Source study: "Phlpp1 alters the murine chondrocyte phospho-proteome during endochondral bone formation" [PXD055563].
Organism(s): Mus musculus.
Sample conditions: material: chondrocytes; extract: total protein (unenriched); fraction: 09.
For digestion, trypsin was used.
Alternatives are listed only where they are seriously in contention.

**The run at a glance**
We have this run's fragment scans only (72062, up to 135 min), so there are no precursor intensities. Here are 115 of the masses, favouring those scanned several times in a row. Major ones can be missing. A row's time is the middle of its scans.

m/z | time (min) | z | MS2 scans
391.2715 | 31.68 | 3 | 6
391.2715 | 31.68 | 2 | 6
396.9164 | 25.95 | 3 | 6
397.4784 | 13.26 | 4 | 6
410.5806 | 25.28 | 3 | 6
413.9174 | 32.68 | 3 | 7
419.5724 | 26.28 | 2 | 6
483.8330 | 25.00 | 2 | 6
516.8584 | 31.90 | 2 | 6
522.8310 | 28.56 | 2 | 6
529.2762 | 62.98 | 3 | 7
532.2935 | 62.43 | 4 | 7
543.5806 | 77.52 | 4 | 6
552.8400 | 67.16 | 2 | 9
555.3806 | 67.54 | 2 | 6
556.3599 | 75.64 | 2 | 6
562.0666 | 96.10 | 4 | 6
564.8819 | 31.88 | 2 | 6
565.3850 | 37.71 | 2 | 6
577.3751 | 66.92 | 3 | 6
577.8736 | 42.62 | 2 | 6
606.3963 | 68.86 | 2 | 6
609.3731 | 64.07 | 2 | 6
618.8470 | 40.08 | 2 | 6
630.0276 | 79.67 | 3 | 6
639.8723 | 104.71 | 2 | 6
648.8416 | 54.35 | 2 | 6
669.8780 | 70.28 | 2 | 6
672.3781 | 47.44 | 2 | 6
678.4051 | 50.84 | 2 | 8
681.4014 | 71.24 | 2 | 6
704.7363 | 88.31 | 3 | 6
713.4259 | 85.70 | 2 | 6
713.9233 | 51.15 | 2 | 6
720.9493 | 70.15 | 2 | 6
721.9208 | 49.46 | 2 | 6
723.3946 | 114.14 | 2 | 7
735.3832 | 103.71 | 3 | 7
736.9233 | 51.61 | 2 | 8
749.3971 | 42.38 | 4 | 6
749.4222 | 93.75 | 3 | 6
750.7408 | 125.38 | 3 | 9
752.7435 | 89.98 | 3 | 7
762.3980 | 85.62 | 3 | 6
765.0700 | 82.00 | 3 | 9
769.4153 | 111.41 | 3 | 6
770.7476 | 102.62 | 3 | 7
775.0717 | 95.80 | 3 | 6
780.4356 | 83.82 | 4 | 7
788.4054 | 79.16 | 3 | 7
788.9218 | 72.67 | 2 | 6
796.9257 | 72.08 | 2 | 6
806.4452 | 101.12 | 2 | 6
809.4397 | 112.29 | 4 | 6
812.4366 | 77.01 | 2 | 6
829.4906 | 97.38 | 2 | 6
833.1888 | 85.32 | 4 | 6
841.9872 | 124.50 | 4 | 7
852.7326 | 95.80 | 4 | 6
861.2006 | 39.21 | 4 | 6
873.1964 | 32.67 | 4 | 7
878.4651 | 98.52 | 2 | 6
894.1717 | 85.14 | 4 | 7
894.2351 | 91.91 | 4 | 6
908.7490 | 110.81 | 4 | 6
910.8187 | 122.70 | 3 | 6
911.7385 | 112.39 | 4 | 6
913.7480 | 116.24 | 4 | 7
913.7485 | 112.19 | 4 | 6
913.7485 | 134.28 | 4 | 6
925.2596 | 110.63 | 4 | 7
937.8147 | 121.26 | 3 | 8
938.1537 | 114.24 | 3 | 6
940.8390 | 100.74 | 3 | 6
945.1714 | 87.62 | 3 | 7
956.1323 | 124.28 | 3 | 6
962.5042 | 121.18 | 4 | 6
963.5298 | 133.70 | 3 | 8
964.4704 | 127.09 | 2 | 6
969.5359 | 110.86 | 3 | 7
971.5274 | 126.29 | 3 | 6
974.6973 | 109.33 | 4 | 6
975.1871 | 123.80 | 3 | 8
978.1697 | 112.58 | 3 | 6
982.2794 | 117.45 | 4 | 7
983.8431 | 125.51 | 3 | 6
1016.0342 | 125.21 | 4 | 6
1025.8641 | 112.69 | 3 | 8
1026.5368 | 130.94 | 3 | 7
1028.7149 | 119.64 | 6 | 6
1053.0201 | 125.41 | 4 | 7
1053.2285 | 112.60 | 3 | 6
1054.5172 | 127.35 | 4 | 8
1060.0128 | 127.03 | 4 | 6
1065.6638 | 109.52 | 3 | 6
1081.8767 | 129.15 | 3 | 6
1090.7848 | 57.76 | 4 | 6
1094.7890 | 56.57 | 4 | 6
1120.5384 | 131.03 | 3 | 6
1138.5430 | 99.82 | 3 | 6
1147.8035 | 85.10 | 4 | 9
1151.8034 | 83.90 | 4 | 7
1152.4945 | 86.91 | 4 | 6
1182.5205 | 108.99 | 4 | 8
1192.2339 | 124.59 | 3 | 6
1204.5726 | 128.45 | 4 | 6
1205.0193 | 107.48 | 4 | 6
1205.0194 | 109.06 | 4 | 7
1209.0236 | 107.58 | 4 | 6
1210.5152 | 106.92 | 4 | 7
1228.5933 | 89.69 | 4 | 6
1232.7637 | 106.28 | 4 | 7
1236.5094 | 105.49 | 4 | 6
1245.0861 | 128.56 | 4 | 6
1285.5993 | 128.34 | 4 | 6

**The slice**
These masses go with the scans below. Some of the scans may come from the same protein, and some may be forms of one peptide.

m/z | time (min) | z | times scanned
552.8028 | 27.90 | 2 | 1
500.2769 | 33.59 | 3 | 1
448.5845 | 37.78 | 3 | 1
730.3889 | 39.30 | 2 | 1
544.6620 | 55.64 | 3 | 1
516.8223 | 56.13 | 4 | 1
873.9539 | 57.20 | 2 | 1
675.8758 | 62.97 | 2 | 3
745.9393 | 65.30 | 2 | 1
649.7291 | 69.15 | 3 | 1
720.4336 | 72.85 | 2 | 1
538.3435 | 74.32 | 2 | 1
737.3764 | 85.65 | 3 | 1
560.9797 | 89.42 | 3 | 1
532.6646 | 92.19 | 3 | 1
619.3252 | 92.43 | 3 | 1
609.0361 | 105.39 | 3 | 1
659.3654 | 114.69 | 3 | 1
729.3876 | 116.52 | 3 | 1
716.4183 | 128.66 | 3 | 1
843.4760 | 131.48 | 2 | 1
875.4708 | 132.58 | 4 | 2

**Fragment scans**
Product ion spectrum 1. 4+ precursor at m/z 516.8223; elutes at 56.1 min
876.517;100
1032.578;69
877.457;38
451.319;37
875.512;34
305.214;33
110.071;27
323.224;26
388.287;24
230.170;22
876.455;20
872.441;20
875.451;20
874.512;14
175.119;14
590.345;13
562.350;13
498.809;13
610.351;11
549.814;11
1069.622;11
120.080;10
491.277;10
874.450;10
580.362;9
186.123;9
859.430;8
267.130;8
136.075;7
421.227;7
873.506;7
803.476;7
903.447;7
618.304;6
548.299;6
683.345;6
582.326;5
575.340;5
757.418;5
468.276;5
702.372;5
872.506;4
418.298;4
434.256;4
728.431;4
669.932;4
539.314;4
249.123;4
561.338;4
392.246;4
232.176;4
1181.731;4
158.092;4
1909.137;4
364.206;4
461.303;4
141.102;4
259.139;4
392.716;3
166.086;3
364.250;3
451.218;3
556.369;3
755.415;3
Annotation:
* 451.319 = y1 +K(tmtpro)
* 434.256 = b1 +(tmtpro)-E
* 491.277 = b2 +G
* 590.345 = b3 +V
* 364.206 = b4++ +H
* 392.716 = b5++ +G
* 421.227 = b6++ +G
* 582.326 = b9-H2O++
* 562.350 = a3
* 110.071 = imm H
* 305.214 = cleaved tag
Top candidate: (tmtpro)-EGVHGGLINK(tmtpro)K(tmtpro)
Assignment confidence: 0.99
From: Profilin-1 (Pfn1, P62962)

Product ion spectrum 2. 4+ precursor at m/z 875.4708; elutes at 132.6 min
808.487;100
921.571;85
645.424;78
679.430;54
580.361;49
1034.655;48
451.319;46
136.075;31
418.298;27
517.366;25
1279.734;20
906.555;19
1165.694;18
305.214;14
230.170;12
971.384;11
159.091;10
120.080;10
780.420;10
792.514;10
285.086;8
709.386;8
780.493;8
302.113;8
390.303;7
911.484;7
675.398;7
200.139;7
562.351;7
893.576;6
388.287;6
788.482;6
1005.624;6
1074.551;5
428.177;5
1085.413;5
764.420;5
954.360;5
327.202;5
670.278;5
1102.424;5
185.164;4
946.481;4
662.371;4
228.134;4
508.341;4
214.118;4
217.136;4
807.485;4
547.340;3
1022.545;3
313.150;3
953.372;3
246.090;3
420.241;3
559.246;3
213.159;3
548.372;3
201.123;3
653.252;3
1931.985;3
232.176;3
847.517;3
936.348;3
Annotation:
* 451.319 = y1 +K(tmtpro)
* 580.361 = y2 +E
* 679.430 = y3 +V
* 792.514 = y4 +I
* 906.555 = y5 +N
* 1005.624 = y6 +V
* 418.298 = b1 +(tmtpro)-L
* 517.366 = b2 +V
* 645.424 = b3 +Q
* 808.487 = b4 +Y
* 921.571 = b5 +L
* 1034.655 = b6 +L
* 1165.694 = b7 +M
* 1279.734 = b8 +N
* 562.351 = y2-H2O
* 1931.985 = b15-NH3
* 390.303 = a1
* 780.493 = a4
* 893.576 = a5
* 185.164 = internal-LV-CO
* 200.139 = internal-VQ-CO
* 213.159 = internal-LV
* 214.118 = internal-VN
* 228.134 = internal-VQ
* 246.090 = internal-MN
* 302.113 = internal-WD
* 313.150 = internal-NPT
* 327.202 = internal-LVN
* 428.177 = internal-PTND
* 136.075 = imm Y
* 159.091 = imm W
* 305.214 = cleaved tag
Top candidate: (tmtpro)-LVQYLLMNPTNDGGQWDMLVNIVEK(tmtpro)
Assignment confidence: 0.99
From: Bleomycin hydrolase (Blmh, Q8R016)

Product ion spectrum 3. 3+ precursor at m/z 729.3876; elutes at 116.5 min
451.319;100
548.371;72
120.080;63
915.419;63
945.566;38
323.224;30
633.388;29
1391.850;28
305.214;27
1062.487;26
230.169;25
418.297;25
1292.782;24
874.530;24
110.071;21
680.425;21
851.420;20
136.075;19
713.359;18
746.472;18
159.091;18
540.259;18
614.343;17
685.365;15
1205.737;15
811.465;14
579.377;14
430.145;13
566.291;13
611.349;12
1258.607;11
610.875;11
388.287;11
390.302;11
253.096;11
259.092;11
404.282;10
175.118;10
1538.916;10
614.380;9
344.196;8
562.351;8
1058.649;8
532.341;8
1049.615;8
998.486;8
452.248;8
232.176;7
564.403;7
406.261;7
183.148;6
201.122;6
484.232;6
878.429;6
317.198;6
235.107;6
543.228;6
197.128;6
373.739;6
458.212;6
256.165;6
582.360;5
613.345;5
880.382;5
Annotation:
* 451.319 = y1 +K(tmtpro)
* 579.377 = y2 +Q
* 680.425 = y3 +T
* 811.465 = y4 +M
* 452.248 = b1 +(tmtpro)-M(ox)
* 566.291 = b2 +N
* 713.359 = b3 +F
* 915.419 = b5 +SD
* 1062.487 = b6 +F
* 562.351 = y2-NH3
* 851.420 = b5-CH4SO
* 998.486 = b6-CH4SO
* 1258.607 = b8-H2O
* 685.365 = a3
* 120.080 = imm F
* 305.214 = cleaved tag
Top candidate: (tmtpro)-M(ox)NFSDFLTVMTQK(tmtpro)
Assignment confidence: 0.99
From: Centrin-2 (Cetn2, Q9R1K9)

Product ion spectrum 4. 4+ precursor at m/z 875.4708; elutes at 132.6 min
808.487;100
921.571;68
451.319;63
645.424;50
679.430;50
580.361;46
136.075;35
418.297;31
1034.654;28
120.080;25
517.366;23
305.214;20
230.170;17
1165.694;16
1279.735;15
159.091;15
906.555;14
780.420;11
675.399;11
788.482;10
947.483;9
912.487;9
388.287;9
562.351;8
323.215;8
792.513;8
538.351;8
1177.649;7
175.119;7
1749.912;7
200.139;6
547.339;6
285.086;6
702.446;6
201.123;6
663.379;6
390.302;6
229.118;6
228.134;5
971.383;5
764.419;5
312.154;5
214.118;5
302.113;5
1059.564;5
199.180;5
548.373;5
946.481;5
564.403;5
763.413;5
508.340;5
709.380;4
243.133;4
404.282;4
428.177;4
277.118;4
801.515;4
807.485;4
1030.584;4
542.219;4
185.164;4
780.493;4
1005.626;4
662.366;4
The same precursor as scan 2 and at about the same time. Recurring here: scan 2's b7, b8, y1, y2, y3, y4, y5 and y6.
Annotation:
* 451.319 = y1 +K(tmtpro)
* 580.361 = y2 +E
* 679.430 = y3 +V
* 792.513 = y4 +I
* 906.555 = y5 +N
* 1005.626 = y6 +V
* 418.297 = b1 +(tmtpro)-L
* 517.366 = b2 +V
* 645.424 = b3 +Q
* 808.487 = b4 +Y
* 921.571 = b5 +L
* 1034.654 = b6 +L
* 1165.694 = b7 +M
* 1279.735 = b8 +N
* 562.351 = y2-H2O
* 390.302 = a1
* 780.493 = a4
* 200.139 = internal-VQ-CO
* 201.123 = internal-VE-CO
* 214.118 = internal-VN
* 228.134 = internal-VQ
* 229.118 = internal-VE
* 302.113 = internal-WD
* 428.177 = internal-PTND
* 542.219 = internal-PTNDGG
* 136.075 = imm Y
* 159.091 = imm W
* 305.214 = cleaved tag
Top candidate: (tmtpro)-LVQYLLMNPTNDGGQWDMLVNIVEK(tmtpro)
Assignment confidence: 0.99
From: Bleomycin hydrolase (Blmh, Q8R016)

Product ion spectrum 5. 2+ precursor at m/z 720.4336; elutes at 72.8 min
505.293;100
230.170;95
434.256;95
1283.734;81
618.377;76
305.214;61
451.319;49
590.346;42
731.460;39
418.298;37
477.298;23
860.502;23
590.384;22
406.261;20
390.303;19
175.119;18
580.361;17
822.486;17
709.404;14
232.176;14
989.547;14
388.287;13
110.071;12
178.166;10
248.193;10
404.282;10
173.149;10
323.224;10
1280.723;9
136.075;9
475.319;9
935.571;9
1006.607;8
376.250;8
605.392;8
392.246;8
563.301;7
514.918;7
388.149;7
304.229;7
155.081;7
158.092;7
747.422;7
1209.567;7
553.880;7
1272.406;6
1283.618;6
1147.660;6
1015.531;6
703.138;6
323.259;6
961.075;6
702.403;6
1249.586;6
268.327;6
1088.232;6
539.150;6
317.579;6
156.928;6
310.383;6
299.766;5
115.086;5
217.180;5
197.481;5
Annotation:
* 451.319 = y1 +K(tmtpro)
* 580.361 = y2 +E
* 709.404 = y3 +E
* 822.486 = y4 +L
* 935.571 = y5 +L
* 1006.607 = y6 +A
* 434.256 = b1 +(tmtpro)-E
* 505.293 = b2 +A
* 618.377 = b3 +L
* 731.460 = b4 +L
* 860.502 = b5 +E
* 989.547 = b6 +E
* 406.261 = a1
* 477.298 = a2
* 590.384 = a3
* 305.214 = cleaved tag
Top candidate: (tmtpro)-EALLEEK(tmtpro)
Assignment confidence: 0.75
Alternatives: (tmtpro)-EALIEEK(tmtpro) - 0.20
I/L variants: identical fragment masses.
From: BAR/IMD domain-containing adapter protein 2-like 1 (Baiap2l1, Q9DBJ3) (or a close relative)

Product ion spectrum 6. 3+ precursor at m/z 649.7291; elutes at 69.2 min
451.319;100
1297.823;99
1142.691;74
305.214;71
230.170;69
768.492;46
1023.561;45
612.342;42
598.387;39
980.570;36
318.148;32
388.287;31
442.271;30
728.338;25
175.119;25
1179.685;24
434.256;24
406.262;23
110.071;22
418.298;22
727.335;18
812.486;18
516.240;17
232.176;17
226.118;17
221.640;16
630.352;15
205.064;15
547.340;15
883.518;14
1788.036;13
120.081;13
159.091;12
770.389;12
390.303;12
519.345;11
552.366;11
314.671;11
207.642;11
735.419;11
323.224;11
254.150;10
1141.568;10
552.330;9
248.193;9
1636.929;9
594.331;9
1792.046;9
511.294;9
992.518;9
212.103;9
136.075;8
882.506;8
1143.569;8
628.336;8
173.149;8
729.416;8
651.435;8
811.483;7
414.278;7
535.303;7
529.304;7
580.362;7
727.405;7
Annotation:
* 451.319 = y1 +K(tmtpro)
* 598.387 = y2 +F
* 768.492 = y4 +GI
* 883.518 = y5 +N(deam)
* 980.570 = y6 +P
* 434.256 = b1 +(tmtpro)-E
* 535.303 = b2 +T
* 1179.685 = b5 +K(tmtpro)PN(deam)
* 406.262 = a1
* 120.081 = imm F
* 305.214 = cleaved tag
Top candidate: (tmtpro)-ETK(tmtpro)PN(deam)GIFK(tmtpro)
Assignment confidence: 0.99
From: Epidermal growth factor receptor (Egfr, Q01279)

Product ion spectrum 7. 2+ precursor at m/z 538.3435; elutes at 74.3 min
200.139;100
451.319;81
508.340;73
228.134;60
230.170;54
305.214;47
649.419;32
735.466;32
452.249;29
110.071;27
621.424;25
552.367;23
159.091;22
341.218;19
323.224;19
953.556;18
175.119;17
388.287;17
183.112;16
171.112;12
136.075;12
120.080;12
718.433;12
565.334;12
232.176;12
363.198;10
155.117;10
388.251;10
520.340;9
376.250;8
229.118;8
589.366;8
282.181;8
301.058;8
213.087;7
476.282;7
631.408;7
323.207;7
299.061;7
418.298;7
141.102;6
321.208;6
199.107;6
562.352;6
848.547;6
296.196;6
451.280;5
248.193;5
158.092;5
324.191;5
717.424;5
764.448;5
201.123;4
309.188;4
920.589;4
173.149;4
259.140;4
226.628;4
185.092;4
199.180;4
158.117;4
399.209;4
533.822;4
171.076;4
Annotation:
* 451.319 = y1 +K(tmtpro)
* 508.340 = y2 +G
* 621.424 = y3 +L
* 735.466 = y4 +N
* 848.547 = y5 +I
* 228.134 = b2 +NL
* 341.218 = b3 +I
* 718.433 = y4-NH3
* 323.207 = b3-H2O
* 324.191 = b3-NH3
* 200.139 = a2
* 171.112 = internal-LG
* 305.214 = cleaved tag
Top candidate: NLINLGK(tmtpro)
Assignment confidence: 0.98
From: BAR/IMD domain-containing adapter protein 2-like 1 (Baiap2l1, Q9DBJ3)

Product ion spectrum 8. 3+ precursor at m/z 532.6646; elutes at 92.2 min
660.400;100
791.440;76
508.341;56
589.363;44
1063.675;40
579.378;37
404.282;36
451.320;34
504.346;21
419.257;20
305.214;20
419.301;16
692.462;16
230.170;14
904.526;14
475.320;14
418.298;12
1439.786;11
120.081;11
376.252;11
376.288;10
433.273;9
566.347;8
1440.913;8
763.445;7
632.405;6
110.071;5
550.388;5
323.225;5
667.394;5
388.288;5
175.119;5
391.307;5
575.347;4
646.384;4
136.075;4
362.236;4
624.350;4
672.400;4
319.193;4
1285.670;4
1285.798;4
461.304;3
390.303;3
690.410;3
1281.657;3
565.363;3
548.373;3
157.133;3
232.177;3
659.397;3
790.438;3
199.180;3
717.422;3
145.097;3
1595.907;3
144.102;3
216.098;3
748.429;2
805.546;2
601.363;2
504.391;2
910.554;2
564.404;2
Annotation:
* 451.320 = y1 +K(tmtpro)
* 508.341 = y2 +G
* 579.378 = y3 +A
* 692.462 = y4 +L
* 805.546 = y5 +I
* 376.252 = b1 +(tmtpro)-A
* 475.320 = b2 +V
* 589.363 = b3 +N
* 660.400 = b4 +A
* 791.440 = b5 +M
* 904.526 = b6 +I
* 632.405 = a4
* 763.445 = a5
* 305.214 = cleaved tag
Top candidate: (tmtpro)-AVNAMILAGK(tmtpro)
Assignment confidence: 0.99
From: BAR/IMD domain-containing adapter protein 2-like 1 (Baiap2l1, Q9DBJ3)

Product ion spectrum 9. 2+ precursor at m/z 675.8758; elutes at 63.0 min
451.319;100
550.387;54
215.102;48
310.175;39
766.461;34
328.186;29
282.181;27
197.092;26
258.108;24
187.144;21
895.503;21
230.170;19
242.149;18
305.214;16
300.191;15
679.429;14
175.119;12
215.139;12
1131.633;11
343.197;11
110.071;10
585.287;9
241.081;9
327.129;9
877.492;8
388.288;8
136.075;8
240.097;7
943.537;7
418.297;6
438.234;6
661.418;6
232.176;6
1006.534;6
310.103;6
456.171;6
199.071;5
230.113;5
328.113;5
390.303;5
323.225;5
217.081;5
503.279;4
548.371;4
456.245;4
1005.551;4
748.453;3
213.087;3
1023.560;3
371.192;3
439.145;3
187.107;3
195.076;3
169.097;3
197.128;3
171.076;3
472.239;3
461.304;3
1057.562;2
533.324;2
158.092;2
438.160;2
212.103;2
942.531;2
Annotation:
* 451.319 = y1 +K(tmtpro)
* 550.387 = y2 +V
* 679.429 = y3 +E
* 766.461 = y4 +S
* 895.503 = y5 +E
* 1023.560 = y6 +Q
* 215.102 = b2 +(ac)-AT
* 328.186 = b3 +L
* 456.245 = b4 +Q
* 585.287 = b5 +E
* 661.418 = y3-H2O
* 748.453 = y4-H2O
* 877.492 = y5-H2O
* 1005.551 = y6-H2O
* 1006.534 = y6-NH3
* 503.279 = y6-H2O++
* 197.092 = b2-H2O
* 310.175 = b3-H2O
* 438.234 = b4-H2O
* 187.107 = a2
* 300.191 = a3
* 187.144 = internal-TL-CO
* 197.128 = internal-TL-H2O
* 199.071 = internal-ES-H2O
* 215.139 = internal-TL
* 217.081 = internal-ES
* 230.113 = internal-QE-CO
* 240.097 = internal-QE-H2O
* 242.149 = internal-LQ
* 258.108 = internal-QE
* 343.197 = internal-TLQ
* 371.192 = internal-LQE
* 472.239 = internal-TLQE
* 305.214 = cleaved tag
Top candidate: (ac)-ATLQESEVK(tmtpro)
Assignment confidence: 0.99
From: Lysine--tRNA ligase (Kars1, Q99MN1)

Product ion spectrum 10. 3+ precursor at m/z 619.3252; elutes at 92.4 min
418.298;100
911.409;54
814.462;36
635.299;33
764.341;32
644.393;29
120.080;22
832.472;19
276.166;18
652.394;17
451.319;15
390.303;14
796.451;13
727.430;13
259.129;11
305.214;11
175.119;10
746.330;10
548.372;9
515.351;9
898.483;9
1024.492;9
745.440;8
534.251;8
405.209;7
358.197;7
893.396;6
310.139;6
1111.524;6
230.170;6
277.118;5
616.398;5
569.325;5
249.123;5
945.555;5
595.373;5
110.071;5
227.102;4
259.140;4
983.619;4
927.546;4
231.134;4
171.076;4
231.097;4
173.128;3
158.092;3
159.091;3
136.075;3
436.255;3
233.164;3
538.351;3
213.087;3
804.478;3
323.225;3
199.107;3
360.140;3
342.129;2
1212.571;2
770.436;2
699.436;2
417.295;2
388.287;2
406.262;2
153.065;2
Annotation:
* 175.119 = y1 +R
* 276.166 = y2 +T
* 405.209 = y3 +E
* 534.251 = y4 +E
* 635.299 = y5 +T
* 764.341 = y6 +E
* 911.409 = y7 +F
* 1024.492 = y8 +L
* 1111.524 = y9 +S
* 1212.571 = y10 +T
* 418.298 = b1 +(tmtpro)-L
* 515.351 = b2 +P
* 644.393 = b3 +E
* 745.440 = b4 +T
* 832.472 = b5 +S
* 945.555 = b6 +L
* 158.092 = y1-NH3
* 259.140 = y2-NH3
* 746.330 = y6-H2O
* 893.396 = y7-H2O
* 727.430 = b4-H2O
* 814.462 = b5-H2O
* 927.546 = b6-H2O
* 390.303 = a1
* 616.398 = a3
* 804.478 = a5
* 199.107 = internal-PE-CO
* 213.087 = internal-ET-H2O
* 227.102 = internal-PE
* 231.097 = internal-ET
* 249.123 = internal-FE-CO
* 277.118 = internal-FE
* 342.129 = internal-ETE-H2O
* 360.140 = internal-ETE
* 120.080 = imm F
* 305.214 = cleaved tag
Top candidate: (tmtpro)-LPETSLFETEETR
Assignment confidence: 0.99
From: Lysine--tRNA ligase (Kars1, Q99MN1)

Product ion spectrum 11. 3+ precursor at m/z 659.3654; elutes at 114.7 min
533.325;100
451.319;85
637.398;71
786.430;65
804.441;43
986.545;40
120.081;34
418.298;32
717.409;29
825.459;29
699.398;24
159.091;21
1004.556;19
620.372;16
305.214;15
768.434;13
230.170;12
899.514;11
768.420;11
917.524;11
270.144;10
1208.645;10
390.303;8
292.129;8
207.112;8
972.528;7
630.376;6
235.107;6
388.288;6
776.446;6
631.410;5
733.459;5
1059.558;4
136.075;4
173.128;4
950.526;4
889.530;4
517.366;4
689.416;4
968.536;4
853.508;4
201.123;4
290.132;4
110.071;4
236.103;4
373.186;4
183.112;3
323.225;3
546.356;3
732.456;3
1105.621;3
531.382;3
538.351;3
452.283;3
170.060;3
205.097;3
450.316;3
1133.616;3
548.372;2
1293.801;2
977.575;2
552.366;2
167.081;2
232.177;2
Annotation:
* 451.319 = y1 +K(tmtpro)
* 637.398 = y2 +W
* 768.434 = y3 +M
* 825.459 = y4 +G
* 972.528 = y5 +F
* 1059.558 = y6 +S
* 418.298 = b1 +(tmtpro)-I
* 533.325 = b2 +D
* 630.376 = b3 +P
* 717.409 = b4 +S
* 804.441 = b5 +S
* 917.524 = b6 +L
* 1004.556 = b7 +S
* 1208.645 = b9 +FG
* 620.372 = y2-NH3
* 699.398 = b4-H2O
* 786.430 = b5-H2O
* 899.514 = b6-H2O
* 986.545 = b7-H2O
* 1133.616 = b8-H2O
* 390.303 = a1
* 689.416 = a4
* 776.446 = a5
* 889.530 = a6
* 173.128 = internal-SL-CO
* 183.112 = internal-SL-H2O
* 201.123 = internal-SL
* 205.097 = internal-FG
* 207.112 = internal-SF-CO
* 235.107 = internal-SF
* 292.129 = internal-SFG
* 120.081 = imm F
* 159.091 = imm W
* 305.214 = cleaved tag
Top candidate: (tmtpro)-IDPSSLSFGMWK(tmtpro)
Assignment confidence: 0.99
From: Scavenger receptor class B member 1 (Scarb1, Q61009)

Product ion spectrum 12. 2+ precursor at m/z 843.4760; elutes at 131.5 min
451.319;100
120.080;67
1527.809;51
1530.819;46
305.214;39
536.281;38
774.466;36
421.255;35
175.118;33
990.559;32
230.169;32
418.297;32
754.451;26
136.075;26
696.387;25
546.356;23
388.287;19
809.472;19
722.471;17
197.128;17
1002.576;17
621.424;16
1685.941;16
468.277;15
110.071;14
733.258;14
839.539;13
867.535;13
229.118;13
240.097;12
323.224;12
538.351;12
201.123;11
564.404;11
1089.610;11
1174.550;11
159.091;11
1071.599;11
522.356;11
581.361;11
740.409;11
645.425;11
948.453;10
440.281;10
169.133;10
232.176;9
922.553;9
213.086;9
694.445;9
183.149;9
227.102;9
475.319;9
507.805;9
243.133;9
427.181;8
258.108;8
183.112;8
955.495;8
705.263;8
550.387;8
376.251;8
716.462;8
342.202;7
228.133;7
Annotation:
* 175.118 = y1 +R
* 421.255 = y3 +FV
* 536.281 = y4 +D
* 990.559 = y8
* 468.277 = b1 +(tmtpro)-Y
* 581.361 = b2 +L
* 696.387 = b3 +D
* 809.472 = b4 +L
* 922.553 = b5 +I
* 440.281 = a1
* 1685.941 = p
* 342.202 = internal-LDL
* 120.080 = imm F
* 136.075 = imm Y
* 305.214 = cleaved tag
Top candidate: (tmtpro)-YLDLILN(deam)DFVR
Assignment confidence: 0.99
From: Lysine--tRNA ligase (Kars1, Q99MN1)

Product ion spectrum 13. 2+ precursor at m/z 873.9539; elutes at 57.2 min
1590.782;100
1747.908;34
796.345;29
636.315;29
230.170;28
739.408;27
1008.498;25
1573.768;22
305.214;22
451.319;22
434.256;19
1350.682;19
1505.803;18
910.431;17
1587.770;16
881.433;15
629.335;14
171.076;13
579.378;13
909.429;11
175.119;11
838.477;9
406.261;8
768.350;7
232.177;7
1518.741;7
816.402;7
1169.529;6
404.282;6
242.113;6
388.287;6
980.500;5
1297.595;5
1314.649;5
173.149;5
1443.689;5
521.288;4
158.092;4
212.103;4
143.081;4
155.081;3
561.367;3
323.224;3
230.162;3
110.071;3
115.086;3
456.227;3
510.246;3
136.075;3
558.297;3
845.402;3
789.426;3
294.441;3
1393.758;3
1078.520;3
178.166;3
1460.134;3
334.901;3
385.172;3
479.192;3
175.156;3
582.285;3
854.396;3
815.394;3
Annotation:
* 451.319 = y1 +K(tmtpro)
* 579.378 = y2 +Q
* 739.408 = y3 +C(cam)
* 838.477 = y4 +V
* 434.256 = b1 +(tmtpro)-E
* 521.288 = b2 +S
* 636.315 = b3 +D
* 796.345 = b4 +C(cam)
* 909.429 = b5 +L
* 1008.498 = b6 +V
* 561.367 = y2-H2O
* 406.261 = a1
* 768.350 = a4
* 881.433 = a5
* 980.500 = a6
* 305.214 = cleaved tag
Top candidate: (tmtpro)-ESDC(cam)LVC(cam)QK(tmtpro)
Assignment confidence: 0.99
From: Epidermal growth factor receptor (Egfr, Q01279)

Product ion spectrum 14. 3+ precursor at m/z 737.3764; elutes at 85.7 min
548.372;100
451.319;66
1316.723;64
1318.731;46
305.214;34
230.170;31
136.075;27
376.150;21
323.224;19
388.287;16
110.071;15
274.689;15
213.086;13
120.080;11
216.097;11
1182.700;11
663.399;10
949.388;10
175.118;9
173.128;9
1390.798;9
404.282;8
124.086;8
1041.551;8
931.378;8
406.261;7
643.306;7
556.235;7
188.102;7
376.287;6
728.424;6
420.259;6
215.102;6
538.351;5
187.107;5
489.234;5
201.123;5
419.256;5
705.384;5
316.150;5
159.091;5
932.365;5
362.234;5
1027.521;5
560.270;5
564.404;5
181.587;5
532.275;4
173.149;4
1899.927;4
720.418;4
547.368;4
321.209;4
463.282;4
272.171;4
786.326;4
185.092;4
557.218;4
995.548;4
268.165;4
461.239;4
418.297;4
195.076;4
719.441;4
Annotation:
* 451.319 = y1 +K(tmtpro)
* 548.372 = y2 +P
* 274.689 = y2++
* 663.399 = y3 +D
* 216.097 = b2 +NT
* 786.326 = b8
* 949.388 = b9 +Y
* 556.235 = b6-H2O
* 557.218 = b6-NH3
* 931.378 = b9-H2O
* 932.365 = b9-NH3
* 188.102 = a2
* 316.150 = internal-TVD
* 376.150 = internal-PDY
* 489.234 = internal-PDYL
* 560.270 = internal-PDYLA
* 136.075 = imm Y
* 305.214 = cleaved tag
Top candidate: NTGTEAPDYLATVDVDPK(tmtpro)
Assignment confidence: 0.90
From: Methanethiol oxidase (Selenbp1, P17563) (or a close relative)

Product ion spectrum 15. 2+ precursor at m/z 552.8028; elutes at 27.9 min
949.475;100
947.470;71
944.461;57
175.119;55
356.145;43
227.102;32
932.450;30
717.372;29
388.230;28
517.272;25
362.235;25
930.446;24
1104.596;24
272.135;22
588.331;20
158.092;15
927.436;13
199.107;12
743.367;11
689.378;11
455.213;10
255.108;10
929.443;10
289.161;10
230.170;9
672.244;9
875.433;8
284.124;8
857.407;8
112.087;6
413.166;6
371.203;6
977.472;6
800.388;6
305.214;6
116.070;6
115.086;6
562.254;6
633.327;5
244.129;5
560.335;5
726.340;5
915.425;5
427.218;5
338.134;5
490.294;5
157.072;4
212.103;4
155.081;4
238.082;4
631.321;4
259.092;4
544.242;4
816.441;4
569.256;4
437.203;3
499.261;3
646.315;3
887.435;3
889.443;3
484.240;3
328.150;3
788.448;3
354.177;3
Annotation:
* 175.119 = y1 +R
* 289.161 = y2 +N
* 388.230 = y3 +V
* 517.272 = y4 +E
* 646.315 = y5 +E
* 743.367 = y6 +P
* 362.235 = b1 +(tmtpro)-G
* 588.331 = b3 +PE
* 717.372 = b4 +E
* 816.441 = b5 +V
* 158.092 = y1-NH3
* 272.135 = y2-NH3
* 371.203 = y3-NH3
* 499.261 = y4-H2O
* 726.340 = y6-NH3
* 560.335 = a3
* 689.378 = a4
* 788.448 = a5
* 1104.596 = p
* 338.134 = internal-PEE-H2O
* 356.145 = internal-PEE
* 455.213 = internal-PEEV
* 569.256 = internal-PEEVN
* 112.087 = imm R-NH3
* 305.214 = cleaved tag
Top candidate: (tmtpro)-GPEEVNR
Assignment confidence: 0.99
From: BAR/IMD domain-containing adapter protein 2-like 1 (Baiap2l1, Q9DBJ3)

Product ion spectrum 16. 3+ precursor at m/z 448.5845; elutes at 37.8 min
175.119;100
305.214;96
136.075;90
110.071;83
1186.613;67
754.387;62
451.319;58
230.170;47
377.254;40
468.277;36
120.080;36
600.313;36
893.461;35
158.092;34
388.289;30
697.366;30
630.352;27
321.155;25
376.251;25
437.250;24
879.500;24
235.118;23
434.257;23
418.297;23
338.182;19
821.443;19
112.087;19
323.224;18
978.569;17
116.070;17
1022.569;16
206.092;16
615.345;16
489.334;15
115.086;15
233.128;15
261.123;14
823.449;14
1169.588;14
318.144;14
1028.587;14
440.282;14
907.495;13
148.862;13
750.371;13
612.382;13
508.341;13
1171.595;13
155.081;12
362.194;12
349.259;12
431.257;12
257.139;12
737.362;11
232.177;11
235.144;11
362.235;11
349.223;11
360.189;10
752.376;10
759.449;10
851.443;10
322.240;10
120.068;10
Annotation:
* 175.119 = y1 +R
* 338.182 = y2 +Y
* 437.250 = y3 +V
* 600.313 = y4 +Y
* 697.366 = y5 +P
* 233.128 = y5+++
* 754.387 = y6 +G
* 434.257 = b1 +(tmtpro)-E
* 907.495 = b5
* 158.092 = y1-NH3
* 321.155 = y2-NH3
* 737.362 = y6-NH3
* 893.461 = y7-NH3
* 630.352 = b3-NH3
* 879.500 = a5
* 318.144 = internal-GPY
* 360.189 = internal-PYV
* 112.087 = imm R-NH3
* 136.075 = imm Y
* 305.214 = cleaved tag
Top candidate: (tmtpro)-ERGPYVYR
Assignment confidence: 0.99
From: Scavenger receptor class B member 1 (Scarb1, Q61009)

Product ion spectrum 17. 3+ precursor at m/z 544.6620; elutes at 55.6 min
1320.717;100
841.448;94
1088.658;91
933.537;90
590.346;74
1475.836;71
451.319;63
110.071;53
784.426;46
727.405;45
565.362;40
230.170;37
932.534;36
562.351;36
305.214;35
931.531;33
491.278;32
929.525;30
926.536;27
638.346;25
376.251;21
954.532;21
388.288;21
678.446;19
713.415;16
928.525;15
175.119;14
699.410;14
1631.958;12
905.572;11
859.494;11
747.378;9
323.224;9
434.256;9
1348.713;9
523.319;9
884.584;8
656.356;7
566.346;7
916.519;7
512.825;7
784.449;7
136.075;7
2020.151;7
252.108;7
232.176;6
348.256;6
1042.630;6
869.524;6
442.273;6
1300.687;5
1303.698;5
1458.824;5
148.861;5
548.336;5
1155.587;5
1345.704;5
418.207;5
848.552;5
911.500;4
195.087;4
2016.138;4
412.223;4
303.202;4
Relative to scan 1, the neutral mass is about 432.30 Da lighter. The peaks in common include that scan's b1, b2, b3 and y1.
Annotation:
* 451.319 = y1 +K(tmtpro)
* 565.362 = y2 +N
* 678.446 = y3 +I
* 848.552 = y5 +GL
* 905.572 = y6 +G
* 1042.630 = y7 +H
* 434.256 = b1 +(tmtpro)-E
* 491.278 = b2 +G
* 590.346 = b3 +V
* 727.405 = b4 +H
* 784.426 = b5 +G
* 841.448 = b6 +G
* 954.532 = b7 +L
* 548.336 = y2-NH3
* 412.223 = b6-H2O++
* 562.351 = a3
* 699.410 = a4
* 926.536 = a7
* 252.108 = internal-HGG
* 110.071 = imm H
* 305.214 = cleaved tag
Top candidate: (tmtpro)-EGVHGGLINK(tmtpro)
Assignment confidence: 0.99
From: Profilin-1 (Pfn1, P62962)

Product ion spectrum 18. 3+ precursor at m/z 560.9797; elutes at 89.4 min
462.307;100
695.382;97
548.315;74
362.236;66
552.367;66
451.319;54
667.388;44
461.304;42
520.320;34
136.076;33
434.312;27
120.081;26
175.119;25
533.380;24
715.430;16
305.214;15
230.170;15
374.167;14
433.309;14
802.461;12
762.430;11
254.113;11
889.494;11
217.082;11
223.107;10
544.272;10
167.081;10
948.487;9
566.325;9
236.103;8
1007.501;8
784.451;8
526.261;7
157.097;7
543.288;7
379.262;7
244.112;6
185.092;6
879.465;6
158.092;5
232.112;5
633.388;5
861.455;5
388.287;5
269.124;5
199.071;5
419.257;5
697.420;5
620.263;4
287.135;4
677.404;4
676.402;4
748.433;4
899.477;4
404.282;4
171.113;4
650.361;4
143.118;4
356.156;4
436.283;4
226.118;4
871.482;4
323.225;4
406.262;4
Annotation:
* 451.319 = y1 +K(tmtpro)
* 552.367 = y2 +T
* 715.430 = y3 +Y
* 802.461 = y4 +S
* 889.494 = y5 +S
* 362.236 = b1 +(tmtpro)-G
* 548.315 = b2 +W
* 695.382 = b3 +F
* 879.465 = b5 +PS
* 433.309 = y1-H2O
* 697.420 = y3-H2O
* 784.451 = y4-H2O
* 871.482 = y5-H2O
* 861.455 = b5-H2O
* 948.487 = b6-H2O
* 520.320 = a2
* 667.388 = a3
* 157.097 = internal-PS-CO
* 167.081 = internal-PS-H2O
* 185.092 = internal-PS
* 120.081 = imm F
* 136.076 = imm Y
* 305.214 = cleaved tag
Top candidate: (tmtpro)-GWFPSSYTK(tmtpro)
Assignment confidence: 0.99
From: BAR/IMD domain-containing adapter protein 2-like 1 (Baiap2l1, Q9DBJ3)

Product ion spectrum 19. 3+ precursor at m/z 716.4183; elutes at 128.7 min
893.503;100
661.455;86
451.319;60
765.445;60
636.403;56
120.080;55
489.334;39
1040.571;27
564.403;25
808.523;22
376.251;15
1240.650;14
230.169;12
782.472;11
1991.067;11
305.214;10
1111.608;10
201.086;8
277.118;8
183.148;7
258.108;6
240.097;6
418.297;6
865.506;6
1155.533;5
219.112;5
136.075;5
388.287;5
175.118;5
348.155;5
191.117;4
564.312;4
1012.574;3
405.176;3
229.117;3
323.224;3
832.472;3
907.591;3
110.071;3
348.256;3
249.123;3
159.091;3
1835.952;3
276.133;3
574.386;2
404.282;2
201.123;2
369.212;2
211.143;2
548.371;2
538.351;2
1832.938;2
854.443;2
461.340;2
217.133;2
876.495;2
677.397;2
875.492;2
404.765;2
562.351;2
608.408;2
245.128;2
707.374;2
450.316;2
Annotation:
* 451.319 = y1 +K(tmtpro)
* 564.403 = y2 +L
* 661.455 = y3 +P
* 808.523 = y4 +F
* 404.765 = y4++
* 907.591 = y5 +V
* 376.251 = b1 +(tmtpro)-A
* 489.334 = b2 +L
* 636.403 = b3 +F
* 765.445 = b4 +E
* 893.503 = b5 +Q
* 1040.571 = b6 +F
* 1111.608 = b7 +A
* 1240.650 = b8 +E
* 875.492 = b5-H2O
* 348.256 = a1
* 461.340 = a2
* 608.408 = a3
* 865.506 = a5
* 1012.574 = a6
* 183.148 = internal-PL-CO
* 191.117 = internal-FA-CO
* 201.086 = internal-AE
* 201.123 = internal-EV-CO
* 211.143 = internal-PL
* 217.133 = internal-FP-CO
* 219.112 = internal-FA
* 229.117 = internal-EV
* 240.097 = internal-EQ-H2O
* 245.128 = internal-FP
* 249.123 = internal-FE-CO
* 258.108 = internal-EQ
* 276.133 = internal-QF
* 277.118 = internal-FE
* 348.155 = internal-FAE
* 405.176 = internal-FEQ
* 120.080 = imm F
* 305.214 = cleaved tag
* 876.495 = b5-H2O M+1
Top candidate: (tmtpro)-ALFEQFAEVFPLK(tmtpro)
Assignment confidence: 0.99
From: Transmembrane protein 35B (Tmem35b, Q3U0Y2)

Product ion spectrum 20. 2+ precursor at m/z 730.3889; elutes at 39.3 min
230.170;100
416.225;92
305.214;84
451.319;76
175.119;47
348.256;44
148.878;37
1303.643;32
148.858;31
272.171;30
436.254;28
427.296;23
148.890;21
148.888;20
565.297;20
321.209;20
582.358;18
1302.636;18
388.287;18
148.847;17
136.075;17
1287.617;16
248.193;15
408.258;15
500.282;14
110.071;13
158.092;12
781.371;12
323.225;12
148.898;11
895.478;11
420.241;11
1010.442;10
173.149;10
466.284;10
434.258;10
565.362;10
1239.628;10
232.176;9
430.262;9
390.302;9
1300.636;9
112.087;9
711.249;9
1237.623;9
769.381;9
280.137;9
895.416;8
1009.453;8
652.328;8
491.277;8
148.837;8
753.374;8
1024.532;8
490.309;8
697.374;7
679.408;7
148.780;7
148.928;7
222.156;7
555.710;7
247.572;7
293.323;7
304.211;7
Annotation:
* 451.319 = y1 +K(tmtpro)
* 565.362 = y2 +N
* 679.408 = y3 +N
* 895.478 = y5 +SE
* 1024.532 = y6 +E
* 436.254 = b1 +(tmtpro)-M
* 565.297 = b2 +E
* 652.328 = b3 +S
* 781.371 = b4 +E
* 895.416 = b5 +N
* 1009.453 = b6 +N
* 408.258 = a1
* 753.374 = a4
* 305.214 = cleaved tag
Top candidate: (tmtpro)-MESENNK(tmtpro)
Assignment confidence: 0.99
From: Transcription factor SOX-6 (Sox6, P40645)

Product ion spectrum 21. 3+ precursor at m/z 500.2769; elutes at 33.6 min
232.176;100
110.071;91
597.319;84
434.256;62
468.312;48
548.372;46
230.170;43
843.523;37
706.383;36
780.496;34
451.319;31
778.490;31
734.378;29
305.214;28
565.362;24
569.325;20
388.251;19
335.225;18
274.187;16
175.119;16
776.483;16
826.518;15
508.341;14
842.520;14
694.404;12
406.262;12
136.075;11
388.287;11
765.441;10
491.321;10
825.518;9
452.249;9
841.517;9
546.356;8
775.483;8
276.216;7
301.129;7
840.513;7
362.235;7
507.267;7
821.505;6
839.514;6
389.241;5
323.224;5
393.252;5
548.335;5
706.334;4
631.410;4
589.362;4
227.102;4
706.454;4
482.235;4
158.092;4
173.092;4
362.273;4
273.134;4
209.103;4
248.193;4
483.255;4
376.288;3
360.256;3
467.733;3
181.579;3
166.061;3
Annotation:
* 451.319 = y1 +K(tmtpro)
* 508.341 = y2 +G
* 565.362 = y3 +G
* 694.404 = y4 +E
* 765.441 = y5 +A
* 434.256 = b1 +(tmtpro)-E
* 597.319 = b2 +Y
* 734.378 = b3 +H
* 467.733 = b5++ +AE
* 548.335 = y3-NH3
* 406.262 = a1
* 569.325 = a2
* 706.383 = a3
* 209.103 = internal-HA
* 273.134 = internal-YH-CO
* 301.129 = internal-YH
* 110.071 = imm H
* 136.075 = imm Y
* 305.214 = cleaved tag
Top candidate: (tmtpro)-EYHAEGGK(tmtpro)
Assignment confidence: 0.99
From: Epidermal growth factor receptor (Egfr, Q01279)

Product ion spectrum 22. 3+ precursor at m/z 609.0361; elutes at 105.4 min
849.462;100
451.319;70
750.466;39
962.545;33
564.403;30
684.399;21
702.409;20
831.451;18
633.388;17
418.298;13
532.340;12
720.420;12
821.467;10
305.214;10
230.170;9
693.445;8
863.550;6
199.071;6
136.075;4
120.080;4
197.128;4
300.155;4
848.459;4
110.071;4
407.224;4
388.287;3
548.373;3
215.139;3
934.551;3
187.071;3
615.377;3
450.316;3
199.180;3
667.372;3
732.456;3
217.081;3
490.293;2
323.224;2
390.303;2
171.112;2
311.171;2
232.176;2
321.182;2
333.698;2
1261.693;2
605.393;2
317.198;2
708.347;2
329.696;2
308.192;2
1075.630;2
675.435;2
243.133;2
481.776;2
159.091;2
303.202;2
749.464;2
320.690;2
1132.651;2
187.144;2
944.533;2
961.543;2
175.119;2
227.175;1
Annotation:
* 451.319 = y1 +K(tmtpro)
* 564.403 = y2 +I
* 693.445 = y3 +E
* 750.466 = y4 +G
* 863.550 = y5 +L
* 418.298 = b1 +(tmtpro)-L
* 532.340 = b2 +N
* 633.388 = b3 +T
* 720.420 = b4 +S
* 849.462 = b5 +E
* 962.545 = b6 +L
* 1075.630 = b7 +L
* 1132.651 = b8 +G
* 1261.693 = b9 +E
* 675.435 = y3-H2O
* 732.456 = y4-H2O
* 615.377 = b3-H2O
* 702.409 = b4-H2O
* 831.451 = b5-H2O
* 944.533 = b6-H2O
* 390.303 = a1
* 605.393 = a3
* 821.467 = a5
* 934.551 = a6
* 171.112 = internal-LG
* 187.071 = internal-GE
* 199.071 = internal-SE-H2O
* 199.180 = internal-LL-CO
* 215.139 = internal-EL-CO
* 217.081 = internal-SE
* 227.175 = internal-LL
* 243.133 = internal-EL
* 300.155 = internal-LGE
* 305.214 = cleaved tag
Top candidate: (tmtpro)-LNTSELLGEIK(tmtpro)
Assignment confidence: 0.99
From: Transcription factor SOX-6 (Sox6, P40645)

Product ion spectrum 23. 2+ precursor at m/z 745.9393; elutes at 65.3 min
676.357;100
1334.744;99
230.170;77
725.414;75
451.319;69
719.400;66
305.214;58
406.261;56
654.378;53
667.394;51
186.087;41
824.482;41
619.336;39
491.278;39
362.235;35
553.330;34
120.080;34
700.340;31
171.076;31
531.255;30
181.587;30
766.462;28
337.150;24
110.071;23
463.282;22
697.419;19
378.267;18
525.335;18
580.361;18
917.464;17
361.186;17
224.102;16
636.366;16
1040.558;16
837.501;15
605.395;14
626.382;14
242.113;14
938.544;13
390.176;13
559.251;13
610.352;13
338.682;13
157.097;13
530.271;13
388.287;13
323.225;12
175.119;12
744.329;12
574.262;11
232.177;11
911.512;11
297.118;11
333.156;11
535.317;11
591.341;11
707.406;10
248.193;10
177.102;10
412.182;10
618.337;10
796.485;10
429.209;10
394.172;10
Annotation:
* 451.319 = y1 +K(tmtpro)
* 580.361 = y2 +E
* 667.394 = y3 +S
* 766.462 = y4 +V
* 837.501 = y5 +A
* 938.544 = y6 +T
* 406.261 = b1 +(tmtpro)-T
* 553.330 = b2 +F
* 654.378 = b3 +T
* 725.414 = b4 +A
* 824.482 = b5 +V
* 911.512 = b6 +S
* 1040.558 = b7 +E
* 535.317 = b2-H2O
* 636.366 = b3-H2O
* 707.406 = b4-H2O
* 378.267 = a1
* 525.335 = a2
* 626.382 = a3
* 697.419 = a4
* 796.485 = a5
* 120.080 = imm F
* 305.214 = cleaved tag
Top candidate: (tmtpro)-TFTAVSEK(tmtpro)
Assignment confidence: 0.99
From: Bleomycin hydrolase (Blmh, Q8R016)

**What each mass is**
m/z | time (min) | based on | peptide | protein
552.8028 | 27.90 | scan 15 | (tmtpro)-GPEEVNR | Baiap2l1
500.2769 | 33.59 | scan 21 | (tmtpro)-EYHAEGGK(tmtpro) | Egfr
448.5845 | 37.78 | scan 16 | (tmtpro)-ERGPYVYR | Scarb1
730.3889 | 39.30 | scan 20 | (tmtpro)-MESENNK(tmtpro) | Sox6
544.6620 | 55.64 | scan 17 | (tmtpro)-EGVHGGLINK(tmtpro) | Pfn1
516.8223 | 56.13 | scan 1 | (tmtpro)-EGVHGGLINK(tmtpro)K(tmtpro) | Pfn1
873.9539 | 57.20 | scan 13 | (tmtpro)-ESDC(cam)LVC(cam)QK(tmtpro) | Egfr
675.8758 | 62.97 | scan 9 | (ac)-ATLQESEVK(tmtpro) | Kars1
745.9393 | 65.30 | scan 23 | (tmtpro)-TFTAVSEK(tmtpro) | Blmh
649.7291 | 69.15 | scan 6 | (tmtpro)-ETK(tmtpro)PN(deam)GIFK(tmtpro) | Egfr
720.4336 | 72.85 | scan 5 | (tmtpro)-EALLEEK(tmtpro) (I or L uncertain) | Baiap2l1 (or a close relative)
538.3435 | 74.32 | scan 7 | NLINLGK(tmtpro) | Baiap2l1
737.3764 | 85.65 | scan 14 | NTGTEAPDYLATVDVDPK(tmtpro) | Selenbp1 (or a close relative)
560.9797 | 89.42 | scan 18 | (tmtpro)-GWFPSSYTK(tmtpro) | Baiap2l1
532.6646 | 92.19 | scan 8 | (tmtpro)-AVNAMILAGK(tmtpro) | Baiap2l1
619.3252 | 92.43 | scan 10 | (tmtpro)-LPETSLFETEETR | Kars1
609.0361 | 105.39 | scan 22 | (tmtpro)-LNTSELLGEIK(tmtpro) | Sox6
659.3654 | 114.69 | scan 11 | (tmtpro)-IDPSSLSFGMWK(tmtpro) | Scarb1
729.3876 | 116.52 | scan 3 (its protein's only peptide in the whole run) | (tmtpro)-M(ox)NFSDFLTVMTQK(tmtpro) | Cetn2 (rests on one peptide)
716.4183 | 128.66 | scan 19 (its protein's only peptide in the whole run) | (tmtpro)-ALFEQFAEVFPLK(tmtpro) | Tmem35b (rests on one peptide)
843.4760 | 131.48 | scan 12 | (tmtpro)-YLDLILN(deam)DFVR | Kars1
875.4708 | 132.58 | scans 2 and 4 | (tmtpro)-LVQYLLMNPTNDGGQWDMLVNIVEK(tmtpro) | Blmh

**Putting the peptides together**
- Scans 1 and 17: 2 peptides of Profilin-1 (Pfn1, P62962). These scans cover residues 117-127 of its 140 residues.
- Scans 2, 4 and 23: 2 peptides of Bleomycin hydrolase (Blmh, Q8R016). These scans cover residues 132-156 and 375-382 of its 455 residues.
- Scans 5, 7, 8, 15 and 18: 5 peptides of BAR/IMD domain-containing adapter protein 2-like 1 (Baiap2l1, Q9DBJ3). These scans cover residues 4-10, 29-35, 40-49, 184-190 and 391-399 of its 514 residues. 1 of the peptides could also come from a close relative.
- Scans 6, 13 and 21: 3 peptides of Epidermal growth factor receptor (Egfr, Q01279). These scans cover residues 245-253, 870-877 and 1180-1188 of its 1210 residues.
- Scans 9, 10 and 12: 3 peptides of Lysine--tRNA ligase (Kars1, Q99MN1). These scans cover residues 2-10, 229-239 and 406-418 of its 595 residues.
- Scans 11 and 16: 2 peptides of Scavenger receptor class B member 1 (Scarb1, Q61009). These scans cover residues 46-57 and 88-95 of its 509 residues.
- Scans 20 and 22: 2 peptides of Transcription factor SOX-6 (Sox6, P40645). These scans cover residues 79-85 and 168-178 of its 827 residues.